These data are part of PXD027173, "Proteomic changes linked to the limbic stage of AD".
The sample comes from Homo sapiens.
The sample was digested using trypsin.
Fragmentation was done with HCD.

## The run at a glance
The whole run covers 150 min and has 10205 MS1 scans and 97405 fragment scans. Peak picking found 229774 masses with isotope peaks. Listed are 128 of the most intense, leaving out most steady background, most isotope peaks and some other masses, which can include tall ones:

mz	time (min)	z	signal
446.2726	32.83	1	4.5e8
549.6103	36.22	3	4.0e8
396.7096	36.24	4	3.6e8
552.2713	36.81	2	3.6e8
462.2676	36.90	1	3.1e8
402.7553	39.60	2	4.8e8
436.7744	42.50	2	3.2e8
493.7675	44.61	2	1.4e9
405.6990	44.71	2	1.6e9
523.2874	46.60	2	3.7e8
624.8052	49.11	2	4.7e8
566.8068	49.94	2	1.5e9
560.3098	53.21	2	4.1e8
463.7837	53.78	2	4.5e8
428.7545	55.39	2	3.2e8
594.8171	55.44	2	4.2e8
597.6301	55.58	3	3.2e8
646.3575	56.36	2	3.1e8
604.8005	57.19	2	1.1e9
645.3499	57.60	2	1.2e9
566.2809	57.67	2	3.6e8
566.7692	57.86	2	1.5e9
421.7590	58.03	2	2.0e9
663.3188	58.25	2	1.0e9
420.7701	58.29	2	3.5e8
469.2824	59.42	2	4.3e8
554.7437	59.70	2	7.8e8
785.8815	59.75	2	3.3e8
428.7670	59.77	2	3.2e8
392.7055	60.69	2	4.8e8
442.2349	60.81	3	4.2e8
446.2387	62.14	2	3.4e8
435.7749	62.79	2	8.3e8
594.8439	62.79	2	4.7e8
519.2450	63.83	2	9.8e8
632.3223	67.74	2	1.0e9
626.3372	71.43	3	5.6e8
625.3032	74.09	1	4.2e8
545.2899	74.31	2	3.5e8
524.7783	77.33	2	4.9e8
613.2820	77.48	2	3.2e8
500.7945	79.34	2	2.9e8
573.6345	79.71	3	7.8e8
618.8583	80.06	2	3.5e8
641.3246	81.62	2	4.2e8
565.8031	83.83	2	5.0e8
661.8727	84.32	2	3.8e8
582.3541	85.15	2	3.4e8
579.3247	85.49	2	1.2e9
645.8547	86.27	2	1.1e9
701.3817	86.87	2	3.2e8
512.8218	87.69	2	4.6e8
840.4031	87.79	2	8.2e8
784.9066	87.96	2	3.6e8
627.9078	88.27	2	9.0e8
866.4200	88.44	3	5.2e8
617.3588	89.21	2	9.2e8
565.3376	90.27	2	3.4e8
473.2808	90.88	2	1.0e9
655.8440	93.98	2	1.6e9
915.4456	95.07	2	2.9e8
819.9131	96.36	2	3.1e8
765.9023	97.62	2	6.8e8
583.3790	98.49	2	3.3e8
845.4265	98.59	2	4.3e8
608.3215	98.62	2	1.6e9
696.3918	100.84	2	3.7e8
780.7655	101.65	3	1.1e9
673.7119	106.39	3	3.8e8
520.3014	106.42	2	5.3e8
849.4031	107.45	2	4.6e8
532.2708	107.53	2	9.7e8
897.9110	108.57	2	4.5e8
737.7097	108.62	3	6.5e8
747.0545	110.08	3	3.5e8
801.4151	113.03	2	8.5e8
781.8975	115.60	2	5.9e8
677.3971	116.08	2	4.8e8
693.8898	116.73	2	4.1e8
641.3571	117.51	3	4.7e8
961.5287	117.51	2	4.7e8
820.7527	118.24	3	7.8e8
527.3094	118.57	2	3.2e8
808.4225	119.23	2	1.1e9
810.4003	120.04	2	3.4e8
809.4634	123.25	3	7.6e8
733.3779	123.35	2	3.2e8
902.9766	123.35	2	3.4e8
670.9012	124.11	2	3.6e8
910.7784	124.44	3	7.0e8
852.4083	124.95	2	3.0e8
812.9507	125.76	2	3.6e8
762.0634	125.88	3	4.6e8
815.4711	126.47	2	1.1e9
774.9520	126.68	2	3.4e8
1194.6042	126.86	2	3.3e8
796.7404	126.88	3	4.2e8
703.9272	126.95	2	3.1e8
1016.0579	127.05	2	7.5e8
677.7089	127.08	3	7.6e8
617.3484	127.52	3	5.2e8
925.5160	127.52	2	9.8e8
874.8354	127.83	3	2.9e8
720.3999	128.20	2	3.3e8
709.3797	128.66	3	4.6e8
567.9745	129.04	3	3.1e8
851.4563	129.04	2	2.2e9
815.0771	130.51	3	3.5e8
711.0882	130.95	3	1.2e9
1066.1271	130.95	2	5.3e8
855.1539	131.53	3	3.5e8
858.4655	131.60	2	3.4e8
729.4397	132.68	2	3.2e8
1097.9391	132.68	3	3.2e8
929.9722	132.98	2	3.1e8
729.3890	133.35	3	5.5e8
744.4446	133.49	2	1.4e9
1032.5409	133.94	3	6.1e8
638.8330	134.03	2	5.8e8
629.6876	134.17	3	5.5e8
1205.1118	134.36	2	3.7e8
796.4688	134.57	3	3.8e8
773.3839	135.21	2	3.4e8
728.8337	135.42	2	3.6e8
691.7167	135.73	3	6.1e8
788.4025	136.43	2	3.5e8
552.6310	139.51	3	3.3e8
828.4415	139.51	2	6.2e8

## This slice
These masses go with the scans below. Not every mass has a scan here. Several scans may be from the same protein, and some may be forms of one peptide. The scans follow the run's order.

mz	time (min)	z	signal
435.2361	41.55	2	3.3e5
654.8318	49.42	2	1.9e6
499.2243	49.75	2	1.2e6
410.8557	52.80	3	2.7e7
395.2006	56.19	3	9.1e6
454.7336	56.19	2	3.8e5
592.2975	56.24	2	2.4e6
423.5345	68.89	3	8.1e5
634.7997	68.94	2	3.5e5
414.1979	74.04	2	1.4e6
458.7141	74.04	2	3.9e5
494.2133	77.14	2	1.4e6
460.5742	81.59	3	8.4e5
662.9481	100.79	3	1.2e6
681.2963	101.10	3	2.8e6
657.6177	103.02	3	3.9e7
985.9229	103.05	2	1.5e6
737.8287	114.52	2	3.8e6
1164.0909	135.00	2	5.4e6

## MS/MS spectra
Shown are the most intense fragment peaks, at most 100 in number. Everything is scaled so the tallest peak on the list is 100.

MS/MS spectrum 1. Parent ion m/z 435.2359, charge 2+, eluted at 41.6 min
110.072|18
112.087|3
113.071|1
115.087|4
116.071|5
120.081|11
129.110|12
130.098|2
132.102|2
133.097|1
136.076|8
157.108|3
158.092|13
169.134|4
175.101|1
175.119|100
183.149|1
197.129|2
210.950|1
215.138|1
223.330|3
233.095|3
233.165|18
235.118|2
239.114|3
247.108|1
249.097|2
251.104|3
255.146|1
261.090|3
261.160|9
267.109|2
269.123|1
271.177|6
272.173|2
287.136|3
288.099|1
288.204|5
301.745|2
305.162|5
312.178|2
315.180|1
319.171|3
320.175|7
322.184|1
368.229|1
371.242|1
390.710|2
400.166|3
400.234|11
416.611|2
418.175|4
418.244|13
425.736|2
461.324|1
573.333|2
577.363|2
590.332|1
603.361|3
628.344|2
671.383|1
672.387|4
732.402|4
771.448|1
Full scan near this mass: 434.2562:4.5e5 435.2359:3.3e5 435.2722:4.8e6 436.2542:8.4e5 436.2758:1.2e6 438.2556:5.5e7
Best candidate: no confident match

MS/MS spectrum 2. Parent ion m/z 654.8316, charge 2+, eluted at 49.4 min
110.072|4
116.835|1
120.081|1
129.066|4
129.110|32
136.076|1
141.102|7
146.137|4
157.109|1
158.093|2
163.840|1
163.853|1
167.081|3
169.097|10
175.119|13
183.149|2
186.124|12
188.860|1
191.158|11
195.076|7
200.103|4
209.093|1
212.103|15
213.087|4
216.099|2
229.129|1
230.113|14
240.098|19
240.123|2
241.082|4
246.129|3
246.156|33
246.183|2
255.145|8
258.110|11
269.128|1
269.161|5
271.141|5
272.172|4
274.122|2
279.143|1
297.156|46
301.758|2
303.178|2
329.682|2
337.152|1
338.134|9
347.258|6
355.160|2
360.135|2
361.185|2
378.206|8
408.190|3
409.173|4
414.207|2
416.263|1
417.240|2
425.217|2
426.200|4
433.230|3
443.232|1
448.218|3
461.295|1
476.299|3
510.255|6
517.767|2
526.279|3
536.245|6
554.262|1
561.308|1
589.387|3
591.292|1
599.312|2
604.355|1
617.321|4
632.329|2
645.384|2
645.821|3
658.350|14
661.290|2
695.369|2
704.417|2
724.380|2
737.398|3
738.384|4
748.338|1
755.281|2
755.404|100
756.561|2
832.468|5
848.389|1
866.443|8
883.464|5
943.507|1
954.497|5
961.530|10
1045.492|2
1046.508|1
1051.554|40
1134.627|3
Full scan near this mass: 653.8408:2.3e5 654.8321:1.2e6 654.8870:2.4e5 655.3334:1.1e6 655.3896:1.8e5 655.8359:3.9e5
Best candidate: QEPAQPPISDAR
Chance of being right: 99%
Peak labels: 141.102 [internal-PA-CO], 157.109 [y1-H2O], 158.093 [y1-NH3], 169.097 [internal-PA], 175.119 [y1], 200.103 [internal-AQ], 229.129 [y2-NH3], 230.113 [a2], 240.098 [b2-H2O], 241.082 [b2-NH3], 246.156 [y2], 258.110 [b2], 297.156 [internal-PAQ], 329.682 [y6(2+)], 337.152 [b3-H2O], 338.134 [b3-NH3], 355.160 [b3], 361.185 [y3], 378.206 [y7(2+)], 408.190 [b4-H2O], 409.173 [b4-NH3], 426.200 [b4], 433.230 [y8-H2O(2+)], 448.218 [y4], 510.255 [internal-PPISD], 517.767 [y10-NH3(2+)], 526.279 [y10(2+)], 536.245 [b5-H2O], 554.262 [b5], 561.308 [y5], 645.821 [precursor-H2O(2+)], 658.350 [y6], 737.398 [y7-H2O], 738.384 [y7-NH3], 755.404 [y7], 866.443 [y8-NH3], 883.464 [y8], 954.497 [y9], 1045.492 [b10-H2O], 1051.554 [y10]

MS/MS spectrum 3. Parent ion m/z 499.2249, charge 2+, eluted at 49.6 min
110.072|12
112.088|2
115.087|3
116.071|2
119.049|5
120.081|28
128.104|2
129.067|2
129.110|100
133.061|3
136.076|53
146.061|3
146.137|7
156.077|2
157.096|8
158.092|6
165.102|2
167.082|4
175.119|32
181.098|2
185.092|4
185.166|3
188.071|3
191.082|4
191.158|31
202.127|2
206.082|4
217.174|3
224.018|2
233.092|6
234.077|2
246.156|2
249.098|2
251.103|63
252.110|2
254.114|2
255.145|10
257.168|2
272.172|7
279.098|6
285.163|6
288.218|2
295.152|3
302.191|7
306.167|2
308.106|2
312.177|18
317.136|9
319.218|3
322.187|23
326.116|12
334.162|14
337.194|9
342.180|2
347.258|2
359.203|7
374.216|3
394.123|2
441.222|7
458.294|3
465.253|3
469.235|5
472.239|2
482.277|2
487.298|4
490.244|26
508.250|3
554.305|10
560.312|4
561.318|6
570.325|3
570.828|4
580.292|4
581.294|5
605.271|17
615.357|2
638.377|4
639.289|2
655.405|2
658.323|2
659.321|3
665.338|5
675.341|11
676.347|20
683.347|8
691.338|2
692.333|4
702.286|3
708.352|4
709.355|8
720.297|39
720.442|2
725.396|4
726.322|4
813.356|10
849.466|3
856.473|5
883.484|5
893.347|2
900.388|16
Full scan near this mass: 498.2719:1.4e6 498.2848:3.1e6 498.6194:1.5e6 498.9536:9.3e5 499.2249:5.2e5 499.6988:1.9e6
Best candidate: PSSSMADFR
Chance of being right: 99%
Peak labels: 112.088 [immonium R-NH3], 120.081 [immonium F], 157.096 [a2], 158.092 [y1-NH3], 167.082 [b2-H2O], 175.119 [y1], 185.092 [b2], 254.114 [b3-H2O], 322.187 [y2], 490.244 [y4-H2O], 508.250 [y4], 639.289 [y5], 726.322 [y6], 813.356 [y7], 900.388 [y8]

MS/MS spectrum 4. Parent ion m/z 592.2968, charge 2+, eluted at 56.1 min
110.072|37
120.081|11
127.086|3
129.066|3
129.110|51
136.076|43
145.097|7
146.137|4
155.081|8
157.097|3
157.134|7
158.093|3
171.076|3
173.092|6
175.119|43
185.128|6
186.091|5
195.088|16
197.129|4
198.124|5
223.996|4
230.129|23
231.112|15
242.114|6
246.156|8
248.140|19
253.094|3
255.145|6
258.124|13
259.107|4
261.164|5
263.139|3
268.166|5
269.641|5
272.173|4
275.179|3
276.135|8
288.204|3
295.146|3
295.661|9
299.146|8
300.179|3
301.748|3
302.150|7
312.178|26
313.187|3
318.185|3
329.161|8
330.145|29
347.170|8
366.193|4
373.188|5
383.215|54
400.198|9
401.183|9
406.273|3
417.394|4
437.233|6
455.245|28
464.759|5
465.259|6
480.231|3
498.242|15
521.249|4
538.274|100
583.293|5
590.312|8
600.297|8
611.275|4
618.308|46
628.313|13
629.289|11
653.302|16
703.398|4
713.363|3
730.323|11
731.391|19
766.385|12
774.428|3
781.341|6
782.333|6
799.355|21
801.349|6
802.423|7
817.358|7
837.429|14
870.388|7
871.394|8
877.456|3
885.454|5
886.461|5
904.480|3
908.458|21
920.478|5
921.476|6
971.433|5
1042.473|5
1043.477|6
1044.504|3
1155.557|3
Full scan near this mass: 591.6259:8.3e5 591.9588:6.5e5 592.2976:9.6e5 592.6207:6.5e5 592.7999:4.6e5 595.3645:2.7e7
Best candidate: QFAALDPEHR
Chance of being right: 99%
Peak labels: 110.072 [immonium H], 120.081 [immonium F], 158.093 [y1-NH3], 175.119 [y1], 248.140 [a2], 258.124 [b2-H2O], 259.107 [b2-NH3], 276.135 [b2], 312.178 [y2], 329.161 [b3-H2O], 330.145 [b3-NH3], 347.170 [b3], 400.198 [b4-H2O], 401.183 [b4-NH3], 521.249 [y4-NH3], 538.274 [y4], 583.293 [precursor-H2O(2+)], 628.313 [b6-H2O], 629.289 [b6-NH3], 653.302 [y5], 766.385 [y6], 837.429 [y7], 908.458 [y8]

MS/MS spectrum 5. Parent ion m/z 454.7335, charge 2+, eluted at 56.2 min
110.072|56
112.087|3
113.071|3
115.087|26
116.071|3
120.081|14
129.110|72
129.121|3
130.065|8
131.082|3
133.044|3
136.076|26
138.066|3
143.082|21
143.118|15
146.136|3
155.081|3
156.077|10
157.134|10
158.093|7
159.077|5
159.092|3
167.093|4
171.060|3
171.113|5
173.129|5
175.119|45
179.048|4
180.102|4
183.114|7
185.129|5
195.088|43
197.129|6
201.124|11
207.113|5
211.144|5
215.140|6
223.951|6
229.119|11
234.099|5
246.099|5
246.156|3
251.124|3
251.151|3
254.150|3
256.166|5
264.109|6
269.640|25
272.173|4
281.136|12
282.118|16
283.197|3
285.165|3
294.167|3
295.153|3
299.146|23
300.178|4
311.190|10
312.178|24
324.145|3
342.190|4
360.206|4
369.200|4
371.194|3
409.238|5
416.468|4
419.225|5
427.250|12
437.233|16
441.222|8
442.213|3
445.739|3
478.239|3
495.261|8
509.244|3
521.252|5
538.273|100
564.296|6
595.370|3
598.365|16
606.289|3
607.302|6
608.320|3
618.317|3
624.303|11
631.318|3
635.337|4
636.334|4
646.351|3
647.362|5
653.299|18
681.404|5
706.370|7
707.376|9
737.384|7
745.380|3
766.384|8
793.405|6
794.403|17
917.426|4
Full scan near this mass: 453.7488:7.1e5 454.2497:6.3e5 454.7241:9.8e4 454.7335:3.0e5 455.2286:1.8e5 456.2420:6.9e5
Relative to scan 4, the neutral mass is about 275.13 Da lighter. Recurring here: scan 4's y1, y2, y4, y5 and y6.
Best candidate: AALDPEHR
Chance of being right: 99%
Peak labels: 110.072 [immonium H], 112.087 [immonium R-NH3], 115.087 [a2], 143.082 [b2], 158.093 [y1-NH3], 175.119 [y1], 256.166 [b3], 269.640 [y4(2+)], 294.167 [y2-H2O], 295.153 [y2-NH3], 312.178 [y2], 371.194 [b4], 441.222 [y3], 521.252 [y4-NH3], 538.273 [y4], 653.299 [y5], 766.384 [y6]

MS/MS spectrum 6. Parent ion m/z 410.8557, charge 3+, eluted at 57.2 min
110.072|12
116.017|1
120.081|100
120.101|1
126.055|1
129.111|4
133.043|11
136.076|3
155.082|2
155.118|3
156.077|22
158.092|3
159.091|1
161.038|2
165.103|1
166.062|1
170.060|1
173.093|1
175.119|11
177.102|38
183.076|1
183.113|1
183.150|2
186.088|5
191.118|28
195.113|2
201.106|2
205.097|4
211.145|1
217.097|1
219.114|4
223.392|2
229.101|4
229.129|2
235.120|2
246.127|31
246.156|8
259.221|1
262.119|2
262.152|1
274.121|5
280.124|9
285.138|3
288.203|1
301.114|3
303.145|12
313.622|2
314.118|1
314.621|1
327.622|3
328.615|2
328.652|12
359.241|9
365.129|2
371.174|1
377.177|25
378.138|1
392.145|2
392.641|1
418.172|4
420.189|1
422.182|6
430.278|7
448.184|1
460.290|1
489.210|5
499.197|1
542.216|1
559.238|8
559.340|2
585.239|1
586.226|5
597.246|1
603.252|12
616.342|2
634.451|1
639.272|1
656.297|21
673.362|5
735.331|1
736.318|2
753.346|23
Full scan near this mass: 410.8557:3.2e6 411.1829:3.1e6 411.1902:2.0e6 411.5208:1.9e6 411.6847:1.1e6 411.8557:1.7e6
Best candidate: GFC(+57.02)LPPHC(+57.02)SR
Chance of being right: 99%
Peak labels: 110.072 [immonium H], 120.081 [immonium F], 133.043 [immonium C(cam)], 158.092 [y1-NH3], 175.119 [y1], 177.102 [a2], 183.150 [internal-LP-CO], 195.113 [internal-PP], 205.097 [b2], 211.145 [internal-LP], 235.120 [internal-PH], 246.127 [internal-C(+57.02)L-CO], 262.152 [y2], 274.121 [internal-C(+57.02)L], 280.124 [y4(2+)], 328.652 [y5(2+)], 365.129 [b3], 371.174 [internal-C(+57.02)LP], 377.177 [y6(2+)], 422.182 [y3], 542.216 [y4-NH3], 559.238 [y4], 639.272 [y5-NH3], 656.297 [y5], 735.331 [y6-H2O], 736.318 [y6-NH3], 753.346 [y6]

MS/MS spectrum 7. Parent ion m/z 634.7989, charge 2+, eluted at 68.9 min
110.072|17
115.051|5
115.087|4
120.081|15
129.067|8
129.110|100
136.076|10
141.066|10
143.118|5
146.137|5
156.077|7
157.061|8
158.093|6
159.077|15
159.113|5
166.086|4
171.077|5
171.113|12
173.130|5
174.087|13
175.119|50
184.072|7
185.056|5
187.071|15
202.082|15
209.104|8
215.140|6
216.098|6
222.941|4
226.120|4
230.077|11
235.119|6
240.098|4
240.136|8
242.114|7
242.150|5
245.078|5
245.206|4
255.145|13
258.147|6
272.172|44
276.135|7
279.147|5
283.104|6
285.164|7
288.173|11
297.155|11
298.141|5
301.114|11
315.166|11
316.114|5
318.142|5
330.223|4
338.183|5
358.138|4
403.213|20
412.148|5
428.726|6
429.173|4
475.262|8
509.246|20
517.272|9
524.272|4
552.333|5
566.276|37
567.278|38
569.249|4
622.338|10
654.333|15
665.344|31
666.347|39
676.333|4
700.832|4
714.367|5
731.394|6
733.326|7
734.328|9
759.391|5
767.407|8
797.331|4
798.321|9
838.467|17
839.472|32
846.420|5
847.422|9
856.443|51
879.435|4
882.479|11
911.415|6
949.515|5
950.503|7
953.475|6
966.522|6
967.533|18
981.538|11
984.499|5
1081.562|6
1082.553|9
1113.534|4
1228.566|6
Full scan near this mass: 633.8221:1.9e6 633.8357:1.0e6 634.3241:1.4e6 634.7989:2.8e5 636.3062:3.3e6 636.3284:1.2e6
Best candidate: DAEDALHNLDR
Chance of being right: 90%
Peak labels: 110.072 [immonium H], 158.093 [y1-NH3], 159.077 [a2], 175.119 [y1], 187.071 [b2], 316.114 [b3], 517.272 [y4], 654.333 [y5], 767.407 [y6], 953.475 [y8]

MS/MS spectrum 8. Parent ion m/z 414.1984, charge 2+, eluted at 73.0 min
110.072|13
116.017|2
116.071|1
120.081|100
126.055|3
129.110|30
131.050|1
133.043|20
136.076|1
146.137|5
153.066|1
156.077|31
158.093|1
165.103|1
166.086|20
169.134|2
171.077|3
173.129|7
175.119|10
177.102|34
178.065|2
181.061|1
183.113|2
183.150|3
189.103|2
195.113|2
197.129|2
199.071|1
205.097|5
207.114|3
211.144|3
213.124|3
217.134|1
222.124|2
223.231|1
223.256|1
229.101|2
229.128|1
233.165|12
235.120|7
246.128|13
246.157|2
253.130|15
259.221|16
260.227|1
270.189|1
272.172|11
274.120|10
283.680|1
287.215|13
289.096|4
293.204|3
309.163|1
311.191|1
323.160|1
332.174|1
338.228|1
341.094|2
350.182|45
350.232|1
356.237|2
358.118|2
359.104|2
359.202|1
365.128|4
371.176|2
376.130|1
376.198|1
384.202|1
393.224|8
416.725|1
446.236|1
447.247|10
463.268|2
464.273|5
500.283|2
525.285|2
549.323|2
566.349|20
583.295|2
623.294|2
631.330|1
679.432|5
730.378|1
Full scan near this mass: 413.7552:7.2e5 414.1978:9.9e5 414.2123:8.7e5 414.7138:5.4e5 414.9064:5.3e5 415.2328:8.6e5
Compared with scan 6, the neutral mass is about 403.16 Da lighter. The peaks in common include scan 6's b2 and b3. Shifted by that mass: that scan's y4 to 156.077 (y1 here), y5 to 253.130 (y2 here), y6 to 350.182 (y3 here).
Best candidate: GFC(+57.02)LPPH
Chance of being right: 95%
Peak labels: 110.072 [immonium H], 120.081 [immonium F], 133.043 [immonium C(cam)], 156.077 [y1], 177.102 [a2], 183.150 [internal-LP-CO], 195.113 [internal-PP], 205.097 [b2], 211.144 [internal-LP], 235.120 [y2-H2O], 246.128 [internal-C(+57.02)L-CO], 253.130 [y2], 274.120 [internal-C(+57.02)L], 332.174 [y3-H2O], 350.182 [y3], 365.128 [b3], 371.176 [internal-C(+57.02)LP], 463.268 [y4], 623.294 [y5]

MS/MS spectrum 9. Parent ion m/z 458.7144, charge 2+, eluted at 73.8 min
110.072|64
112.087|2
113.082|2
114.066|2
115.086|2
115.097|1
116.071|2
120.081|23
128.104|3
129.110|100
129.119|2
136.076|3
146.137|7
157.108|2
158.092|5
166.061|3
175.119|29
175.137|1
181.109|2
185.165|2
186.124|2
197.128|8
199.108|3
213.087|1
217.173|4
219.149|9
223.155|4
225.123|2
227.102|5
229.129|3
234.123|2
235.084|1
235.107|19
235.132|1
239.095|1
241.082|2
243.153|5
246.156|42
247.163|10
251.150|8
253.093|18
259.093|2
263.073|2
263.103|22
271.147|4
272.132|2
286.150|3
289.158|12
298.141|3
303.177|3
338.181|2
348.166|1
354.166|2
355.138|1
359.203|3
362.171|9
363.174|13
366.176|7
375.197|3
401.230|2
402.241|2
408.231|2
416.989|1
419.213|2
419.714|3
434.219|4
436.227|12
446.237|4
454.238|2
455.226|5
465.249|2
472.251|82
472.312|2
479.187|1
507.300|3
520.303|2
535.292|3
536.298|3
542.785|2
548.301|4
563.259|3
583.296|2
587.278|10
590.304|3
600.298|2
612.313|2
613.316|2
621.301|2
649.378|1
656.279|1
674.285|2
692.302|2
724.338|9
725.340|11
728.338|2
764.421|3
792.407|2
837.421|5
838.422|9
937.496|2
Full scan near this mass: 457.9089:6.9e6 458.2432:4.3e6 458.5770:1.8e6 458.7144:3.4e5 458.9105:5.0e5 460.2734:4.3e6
Best candidate: (-17.03)-QIEEMQR
Chance of being right: 90%
Peak labels: 112.087 [immonium R-NH3], 157.108 [y1-H2O], 158.092 [y1-NH3], 175.119 [y1], 197.128 [a2], 225.123 [b2], 286.150 [y2-NH3], 303.177 [y2], 354.166 [b3], 434.219 [y3], 563.259 [y4], 674.285 [y5-H2O], 692.302 [y5]

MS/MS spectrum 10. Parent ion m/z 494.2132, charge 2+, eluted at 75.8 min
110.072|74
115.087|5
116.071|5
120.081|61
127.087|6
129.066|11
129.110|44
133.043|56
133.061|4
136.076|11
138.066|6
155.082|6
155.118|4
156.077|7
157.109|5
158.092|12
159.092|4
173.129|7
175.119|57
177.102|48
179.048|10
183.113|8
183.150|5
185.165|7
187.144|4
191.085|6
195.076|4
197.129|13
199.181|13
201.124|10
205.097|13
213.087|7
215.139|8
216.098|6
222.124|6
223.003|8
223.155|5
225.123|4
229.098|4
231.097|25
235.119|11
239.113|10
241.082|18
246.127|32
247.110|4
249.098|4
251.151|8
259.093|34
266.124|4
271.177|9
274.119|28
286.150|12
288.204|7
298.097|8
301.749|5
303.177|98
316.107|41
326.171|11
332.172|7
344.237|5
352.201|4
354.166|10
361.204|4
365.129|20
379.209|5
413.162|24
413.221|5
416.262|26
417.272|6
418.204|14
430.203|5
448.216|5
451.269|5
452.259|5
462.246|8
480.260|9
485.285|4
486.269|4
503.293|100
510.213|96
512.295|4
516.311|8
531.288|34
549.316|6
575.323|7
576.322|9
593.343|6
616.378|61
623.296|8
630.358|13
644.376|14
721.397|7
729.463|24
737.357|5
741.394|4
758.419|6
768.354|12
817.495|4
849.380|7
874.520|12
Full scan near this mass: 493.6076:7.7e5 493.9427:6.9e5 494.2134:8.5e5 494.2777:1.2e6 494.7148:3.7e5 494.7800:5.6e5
Compared with scan 8, this peptide measures about 160.03 Da heavier. Recurring here: scan 8's b2 and b3. Moved by the same mass: scan 8's y1 to 316.107 (y2 here), y2 to 413.162 (y3 here), y3 to 510.213 (y4 here), y4 to 623.296 (y5 here).
Best candidate: GFC(+57.02)LPPHC(+57.02)
Chance of being right: 99%
Peak labels: 110.072 [immonium H], 120.081 [immonium F], 133.043 [immonium C(cam)], 177.102 [a2], 179.048 [y1], 205.097 [b2], 298.097 [y2-H2O], 316.107 [y2], 332.172 [internal-PPH], 365.129 [b3], 413.162 [y3], 510.213 [y4], 623.296 [y5]

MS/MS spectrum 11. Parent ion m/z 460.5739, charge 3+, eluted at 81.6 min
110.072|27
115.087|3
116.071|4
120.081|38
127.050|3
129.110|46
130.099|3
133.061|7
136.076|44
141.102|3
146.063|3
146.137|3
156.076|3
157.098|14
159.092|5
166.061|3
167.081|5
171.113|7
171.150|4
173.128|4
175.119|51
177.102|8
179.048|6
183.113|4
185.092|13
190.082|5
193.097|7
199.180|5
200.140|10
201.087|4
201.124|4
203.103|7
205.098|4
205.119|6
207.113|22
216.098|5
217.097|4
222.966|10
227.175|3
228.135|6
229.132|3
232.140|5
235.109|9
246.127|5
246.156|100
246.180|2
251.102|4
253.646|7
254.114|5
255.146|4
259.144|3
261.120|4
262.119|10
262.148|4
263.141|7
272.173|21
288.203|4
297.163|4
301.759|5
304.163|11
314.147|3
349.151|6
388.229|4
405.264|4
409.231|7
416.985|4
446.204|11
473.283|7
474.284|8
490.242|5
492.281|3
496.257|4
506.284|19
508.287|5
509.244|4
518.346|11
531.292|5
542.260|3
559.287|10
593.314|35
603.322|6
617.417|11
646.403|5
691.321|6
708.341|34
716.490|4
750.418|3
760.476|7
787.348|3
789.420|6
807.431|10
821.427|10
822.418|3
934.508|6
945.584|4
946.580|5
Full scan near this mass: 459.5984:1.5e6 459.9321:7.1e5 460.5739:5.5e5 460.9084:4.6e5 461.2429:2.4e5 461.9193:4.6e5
Best candidate: PSFNLLDSPHPR
Chance of being right: 99%
Peak labels: 110.072 [immonium H], 120.081 [immonium F], 157.098 [a2], 167.081 [b2-H2O], 175.119 [y1], 185.092 [b2], 205.119 [y3(2+)], 253.646 [y4(2+)], 255.146 [y2-NH3], 272.173 [y2], 297.163 [y5(2+)], 304.163 [a3], 314.147 [b3-H2O], 349.151 [internal-SFN], 409.231 [y3], 446.204 [b4], 506.284 [y4], 531.292 [a5], 542.260 [b5-NH3], 559.287 [b5], 593.314 [y5], 691.321 [y6-NH3], 708.341 [y6], 821.427 [y7], 934.508 [y8]

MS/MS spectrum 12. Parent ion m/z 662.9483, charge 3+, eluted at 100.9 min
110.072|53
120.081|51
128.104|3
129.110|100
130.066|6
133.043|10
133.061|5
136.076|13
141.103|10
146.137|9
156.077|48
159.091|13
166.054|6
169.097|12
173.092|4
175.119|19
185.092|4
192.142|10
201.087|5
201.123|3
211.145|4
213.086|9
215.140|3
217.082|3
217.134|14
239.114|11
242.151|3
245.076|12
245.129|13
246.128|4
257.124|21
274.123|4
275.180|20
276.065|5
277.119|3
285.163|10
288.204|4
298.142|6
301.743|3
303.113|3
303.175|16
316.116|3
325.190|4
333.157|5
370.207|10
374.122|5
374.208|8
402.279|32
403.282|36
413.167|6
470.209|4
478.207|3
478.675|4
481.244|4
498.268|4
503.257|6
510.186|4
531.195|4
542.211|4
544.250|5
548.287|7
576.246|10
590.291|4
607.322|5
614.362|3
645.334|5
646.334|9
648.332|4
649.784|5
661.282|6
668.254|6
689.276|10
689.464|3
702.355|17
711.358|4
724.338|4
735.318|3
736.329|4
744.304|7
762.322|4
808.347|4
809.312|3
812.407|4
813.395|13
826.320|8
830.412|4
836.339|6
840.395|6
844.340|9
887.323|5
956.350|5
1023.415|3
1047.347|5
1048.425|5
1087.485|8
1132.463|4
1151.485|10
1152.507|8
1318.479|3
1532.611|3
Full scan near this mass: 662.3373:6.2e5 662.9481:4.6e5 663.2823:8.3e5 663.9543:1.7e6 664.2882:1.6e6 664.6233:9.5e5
Best candidate: FPAEDEFPDLSAHNNHM(+15.99)
Chance of being right: 85%
Peak labels: 110.072 [immonium H], 120.081 [immonium F], 166.054 [y1], 217.134 [a2], 239.114 [y2-CH4SO], 245.129 [b2], 298.142 [internal-PAE], 303.113 [y2], 413.167 [internal-PAED], 470.209 [y8(2+)], 531.195 [y4], 542.211 [internal-PAEDE], 544.250 [y10-CH4SO(2+)], 576.246 [y10(2+)], 649.784 [y11(2+)], 661.282 [a6], 668.254 [y5], 689.276 [b6], 762.322 [y7-CH4SO], 808.347 [a7], 809.312 [y7-NH3], 826.320 [y7], 836.339 [b7], 1048.425 [b9], 1087.485 [y10-CH4SO], 1151.485 [y10]

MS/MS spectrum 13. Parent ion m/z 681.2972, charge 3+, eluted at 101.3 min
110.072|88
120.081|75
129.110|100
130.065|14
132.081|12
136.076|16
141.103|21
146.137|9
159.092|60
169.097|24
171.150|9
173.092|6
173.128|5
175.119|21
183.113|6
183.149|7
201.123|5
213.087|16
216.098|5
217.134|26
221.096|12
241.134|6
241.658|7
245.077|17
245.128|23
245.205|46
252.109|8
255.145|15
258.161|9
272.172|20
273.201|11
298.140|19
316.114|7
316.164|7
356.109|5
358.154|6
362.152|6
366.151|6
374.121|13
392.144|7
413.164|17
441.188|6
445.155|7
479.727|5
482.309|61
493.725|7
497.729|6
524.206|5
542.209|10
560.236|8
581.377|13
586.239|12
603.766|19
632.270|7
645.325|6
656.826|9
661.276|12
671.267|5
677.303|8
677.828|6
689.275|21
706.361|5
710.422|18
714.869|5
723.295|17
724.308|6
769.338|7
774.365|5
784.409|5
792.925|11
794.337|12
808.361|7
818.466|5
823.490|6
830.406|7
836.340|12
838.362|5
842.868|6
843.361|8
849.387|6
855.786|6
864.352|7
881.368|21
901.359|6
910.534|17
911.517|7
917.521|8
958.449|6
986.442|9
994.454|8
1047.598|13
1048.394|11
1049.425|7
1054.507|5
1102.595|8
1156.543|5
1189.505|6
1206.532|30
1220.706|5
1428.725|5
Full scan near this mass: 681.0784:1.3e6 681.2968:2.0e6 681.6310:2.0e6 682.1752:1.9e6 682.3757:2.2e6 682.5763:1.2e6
Compared with scan 12, this peptide measures about 55.05 Da heavier. Shared peaks include scan 12's b2, b6 and b7. Moved by the same mass: scan 12's y1 to 221.096 (y2 here), y2 to 358.154 (y3 here), y4 to 586.239 (y5 here), y5 to 723.295 (y6 here), y7 to 881.368 (y8 here).
Best candidate: FPAEDEFPDLSAHNNHMA
Chance of being right: 99%
Peak labels: 110.072 [immonium H], 120.081 [immonium F], 217.134 [a2], 221.096 [y2], 245.128 [b2], 298.140 [internal-PAE], 316.114 [internal-AED], 316.164 [b3], 356.109 [internal-EDE-H2O], 358.154 [y3], 362.152 [y6(2+)], 366.151 [internal-HNN], 374.121 [internal-EDE], 392.144 [internal-DEF], 413.164 [internal-PAED], 441.188 [y8(2+)], 445.155 [internal-AEDE], 497.729 [y9(2+)], 542.209 [internal-PAEDE], 560.236 [b5], 586.239 [y5], 603.766 [y11(2+)], 632.270 [y17(3+)], 671.267 [b6-H2O], 677.303 [y12(2+)], 689.275 [b6], 723.295 [y6], 794.337 [y7], 836.340 [b7], 842.868 [b15(2+)], 864.352 [y8-NH3], 881.368 [y8], 994.454 [y9], 1189.505 [y11-NH3], 1206.532 [y11]

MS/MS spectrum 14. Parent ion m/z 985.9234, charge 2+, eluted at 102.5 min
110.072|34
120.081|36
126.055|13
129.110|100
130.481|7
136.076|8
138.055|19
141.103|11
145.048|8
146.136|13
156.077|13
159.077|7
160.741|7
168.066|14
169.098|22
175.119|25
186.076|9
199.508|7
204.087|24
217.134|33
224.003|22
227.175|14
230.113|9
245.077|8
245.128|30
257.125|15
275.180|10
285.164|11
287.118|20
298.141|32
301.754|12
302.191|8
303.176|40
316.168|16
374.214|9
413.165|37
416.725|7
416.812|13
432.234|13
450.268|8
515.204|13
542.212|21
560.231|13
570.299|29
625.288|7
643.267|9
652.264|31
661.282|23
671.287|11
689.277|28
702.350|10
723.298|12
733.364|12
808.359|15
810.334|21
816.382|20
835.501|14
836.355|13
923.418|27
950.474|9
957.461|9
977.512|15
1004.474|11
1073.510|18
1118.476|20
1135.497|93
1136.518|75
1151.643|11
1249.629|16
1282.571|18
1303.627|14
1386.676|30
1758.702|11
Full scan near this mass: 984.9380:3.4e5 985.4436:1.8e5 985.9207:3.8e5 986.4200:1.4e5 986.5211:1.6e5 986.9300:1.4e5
Against scan 12, this peptide measures about 15.99 Da lighter. Recurring here: that scan's b2, b6 and b7. Shifted by that mass: scan 12's y2 to 287.118, y4 to 515.204, y5 to 652.264, y7 to 810.334, y10 to 1135.497.
Best candidate: FPAEDEFPDLSAHNNHM
Chance of being right: 99%
Peak labels: 110.072 [immonium H], 120.081 [immonium F], 217.134 [a2], 245.128 [b2], 287.118 [y2], 298.141 [internal-PAE], 316.168 [b3], 413.165 [internal-PAED], 515.204 [y4], 542.212 [internal-PAEDE], 560.231 [b5], 652.264 [y5], 661.282 [a6], 689.277 [b6], 723.298 [y6], 808.359 [a7], 810.334 [y7], 836.355 [b7], 923.418 [y8], 1118.476 [y10-NH3], 1135.497 [y10], 1282.571 [y11]

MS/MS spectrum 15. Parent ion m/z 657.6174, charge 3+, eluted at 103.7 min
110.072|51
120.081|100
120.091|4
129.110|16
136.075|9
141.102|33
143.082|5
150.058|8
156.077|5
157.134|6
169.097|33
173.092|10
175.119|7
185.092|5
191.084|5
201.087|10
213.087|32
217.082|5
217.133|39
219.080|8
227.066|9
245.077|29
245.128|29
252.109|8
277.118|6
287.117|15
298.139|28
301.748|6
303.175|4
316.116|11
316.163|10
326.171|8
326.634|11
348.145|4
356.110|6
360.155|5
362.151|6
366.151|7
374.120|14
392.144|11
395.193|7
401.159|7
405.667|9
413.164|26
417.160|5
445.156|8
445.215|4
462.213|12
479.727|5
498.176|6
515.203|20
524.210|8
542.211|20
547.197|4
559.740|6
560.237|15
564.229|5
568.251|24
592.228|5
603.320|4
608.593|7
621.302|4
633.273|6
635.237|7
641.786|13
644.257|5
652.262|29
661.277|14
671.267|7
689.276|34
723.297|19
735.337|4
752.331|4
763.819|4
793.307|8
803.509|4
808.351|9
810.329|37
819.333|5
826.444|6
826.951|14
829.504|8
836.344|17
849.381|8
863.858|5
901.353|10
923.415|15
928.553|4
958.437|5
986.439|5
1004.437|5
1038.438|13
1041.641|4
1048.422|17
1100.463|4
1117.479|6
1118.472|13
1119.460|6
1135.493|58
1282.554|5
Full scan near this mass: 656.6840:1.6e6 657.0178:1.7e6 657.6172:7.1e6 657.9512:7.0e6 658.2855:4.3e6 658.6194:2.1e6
Same neutral mass as scan 14, in a different charge state. Shared peaks include scan 14's y2, y4, y5, y6, y7, y8, y10 and y11.
Best candidate: FPAEDEFPDLSAHNNHM
Chance of being right: 98%
Peak labels: 110.072 [immonium H], 120.081 [immonium F], 141.102 [internal-PA-CO], 150.058 [y1], 169.097 [internal-PA], 173.092 [internal-AE-CO], 185.092 [internal-PD-CO], 201.087 [internal-AE], 213.087 [internal-PD], 217.082 [internal-ED-CO], 217.133 [a2], 227.066 [internal-ED-H2O], 245.077 [internal-ED], 245.128 [b2], 252.109 [internal-HN], 277.118 [internal-EF], 287.117 [y2], 298.139 [internal-PAE], 316.116 [internal-AED], 316.163 [b3], 326.171 [internal-PDL], 326.634 [y5(2+)], 356.110 [internal-EDE-H2O], 360.155 [internal-FPD], 362.151 [y6(2+)], 366.151 [internal-HNN], 374.120 [internal-EDE], 392.144 [internal-DEF], 401.159 [y3], 405.667 [y7(2+)], 413.164 [internal-PAED], 445.156 [internal-AEDE], 462.213 [y8(2+)], 498.176 [y4-NH3], 515.203 [y4], 542.211 [internal-PAEDE], 559.740 [y10-NH3(2+)], 560.237 [b5], 568.251 [y10(2+)], 608.593 [y16(3+)], 621.302 [internal-PDLSAH], 633.273 [y11-NH3(2+)], 635.237 [y5-NH3], 641.786 [y11(2+)], 652.262 [y5], 661.277 [a6], 671.267 [b6-H2O], 689.276 [b6], 723.297 [y6], 763.819 [y13(2+)], 793.307 [y7-NH3], 808.351 [a7], 810.329 [y7], 819.333 [y14-H2O(2+)], 836.344 [b7], 863.858 [y15(2+)], 923.415 [y8], 1038.438 [y9], 1048.422 [b9], 1117.479 [y10-H2O], 1118.472 [y10-NH3], 1135.493 [y10], 1282.554 [y11]

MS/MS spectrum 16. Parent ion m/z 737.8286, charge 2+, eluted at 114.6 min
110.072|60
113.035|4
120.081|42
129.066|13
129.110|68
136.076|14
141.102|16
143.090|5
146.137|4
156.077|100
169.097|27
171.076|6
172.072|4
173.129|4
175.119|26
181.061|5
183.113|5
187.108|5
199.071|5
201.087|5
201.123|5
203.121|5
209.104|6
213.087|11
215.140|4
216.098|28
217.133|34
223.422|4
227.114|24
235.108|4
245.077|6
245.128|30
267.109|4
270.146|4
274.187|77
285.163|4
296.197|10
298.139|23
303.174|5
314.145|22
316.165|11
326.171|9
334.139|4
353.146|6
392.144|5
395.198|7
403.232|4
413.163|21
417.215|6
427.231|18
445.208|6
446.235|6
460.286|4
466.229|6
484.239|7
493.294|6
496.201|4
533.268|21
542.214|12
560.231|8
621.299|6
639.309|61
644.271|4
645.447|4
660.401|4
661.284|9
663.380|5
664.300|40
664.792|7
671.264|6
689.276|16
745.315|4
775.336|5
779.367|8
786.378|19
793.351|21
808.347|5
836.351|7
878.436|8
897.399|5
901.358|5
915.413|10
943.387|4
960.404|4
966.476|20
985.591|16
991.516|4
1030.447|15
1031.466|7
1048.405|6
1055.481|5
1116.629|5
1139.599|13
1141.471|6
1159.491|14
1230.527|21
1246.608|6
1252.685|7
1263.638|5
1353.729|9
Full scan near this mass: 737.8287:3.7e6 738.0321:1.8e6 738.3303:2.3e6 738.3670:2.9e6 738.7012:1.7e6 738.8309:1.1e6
Relative to scan 15, the neutral mass is about 496.19 Da lighter. The peaks in common include that scan's b2, b3, b5, b6 and b7. Moved by the same mass: scan 15's y5 to 156.077 (y1 here), y6 to 227.114 (y2 here), y7 to 314.145 (y3 here), y8 to 427.231 (y4 here), y10 to 639.309 (y6 here).
Best candidate: FPAEDEFPDLSAH
Chance of being right: 99%
Peak labels: 110.072 [immonium H], 120.081 [immonium F], 141.102 [internal-PA-CO], 156.077 [y1], 169.097 [internal-PA], 173.129 [internal-LS-CO], 183.113 [internal-LS-H2O], 201.087 [internal-AE], 201.123 [internal-LS], 209.104 [y2-H2O], 213.087 [internal-PD], 217.133 [a2], 227.114 [y2], 245.077 [internal-ED], 245.128 [b2], 298.139 [internal-PAE], 314.145 [y3], 316.165 [b3], 326.171 [internal-PDL], 392.144 [internal-DEF], 417.215 [a4], 427.231 [y4], 445.208 [b4], 484.239 [internal-PDLSA], 560.231 [b5], 621.299 [y6-H2O], 639.309 [y6], 661.284 [a6], 664.300 [y12(2+)], 671.264 [b6-H2O], 689.276 [b6], 786.378 [y7], 808.347 [a7], 836.351 [b7], 915.413 [y8], 1030.447 [y9], 1141.471 [y10-H2O], 1159.491 [y10], 1230.527 [y11]

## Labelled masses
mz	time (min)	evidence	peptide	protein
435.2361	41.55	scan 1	unknown	-
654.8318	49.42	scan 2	QEPAQPPISDAR	WASF3
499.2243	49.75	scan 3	PSSSMADFR	SIRT5
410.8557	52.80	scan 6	GFC(+57.02)LPPHC(+57.02)SR	CKB
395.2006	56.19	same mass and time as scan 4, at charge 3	QFAALDPEHR	PHF24
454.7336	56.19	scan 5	AALDPEHR	PHF24
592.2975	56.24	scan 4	QFAALDPEHR	PHF24
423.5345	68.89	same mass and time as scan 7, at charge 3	DAEDALHNLDR	SRSF10
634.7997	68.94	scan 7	DAEDALHNLDR	SRSF10
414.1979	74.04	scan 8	GFC(+57.02)LPPH	CKB
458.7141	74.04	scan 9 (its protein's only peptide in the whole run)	(-17.03)-QIEEMQR	EXT2 (rests on one peptide)
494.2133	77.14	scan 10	GFC(+57.02)LPPHC(+57.02)	CKB
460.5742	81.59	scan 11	PSFNLLDSPHPR	PHKA1
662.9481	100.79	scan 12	FPAEDEFPDLSAHNNHM(+15.99)	CKB
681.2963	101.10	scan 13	FPAEDEFPDLSAHNNHMA	CKB
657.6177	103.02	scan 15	FPAEDEFPDLSAHNNHM	CKB
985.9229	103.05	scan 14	FPAEDEFPDLSAHNNHM	CKB
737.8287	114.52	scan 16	FPAEDEFPDLSAH	CKB
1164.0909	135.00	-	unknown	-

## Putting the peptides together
- Scans 4 and 5: 2 peptides of PHD finger protein 24 (PHF24, Q9UPV7). These scans cover residues 251-260 of its 400 residues.
- Scans 6, 8, 10, 12, 13, 14, 15 and 16: 6 peptides of Creatine kinase B-type (CKB, P12277). These scans cover residues 14-31 and 139-148 of its 381 residues.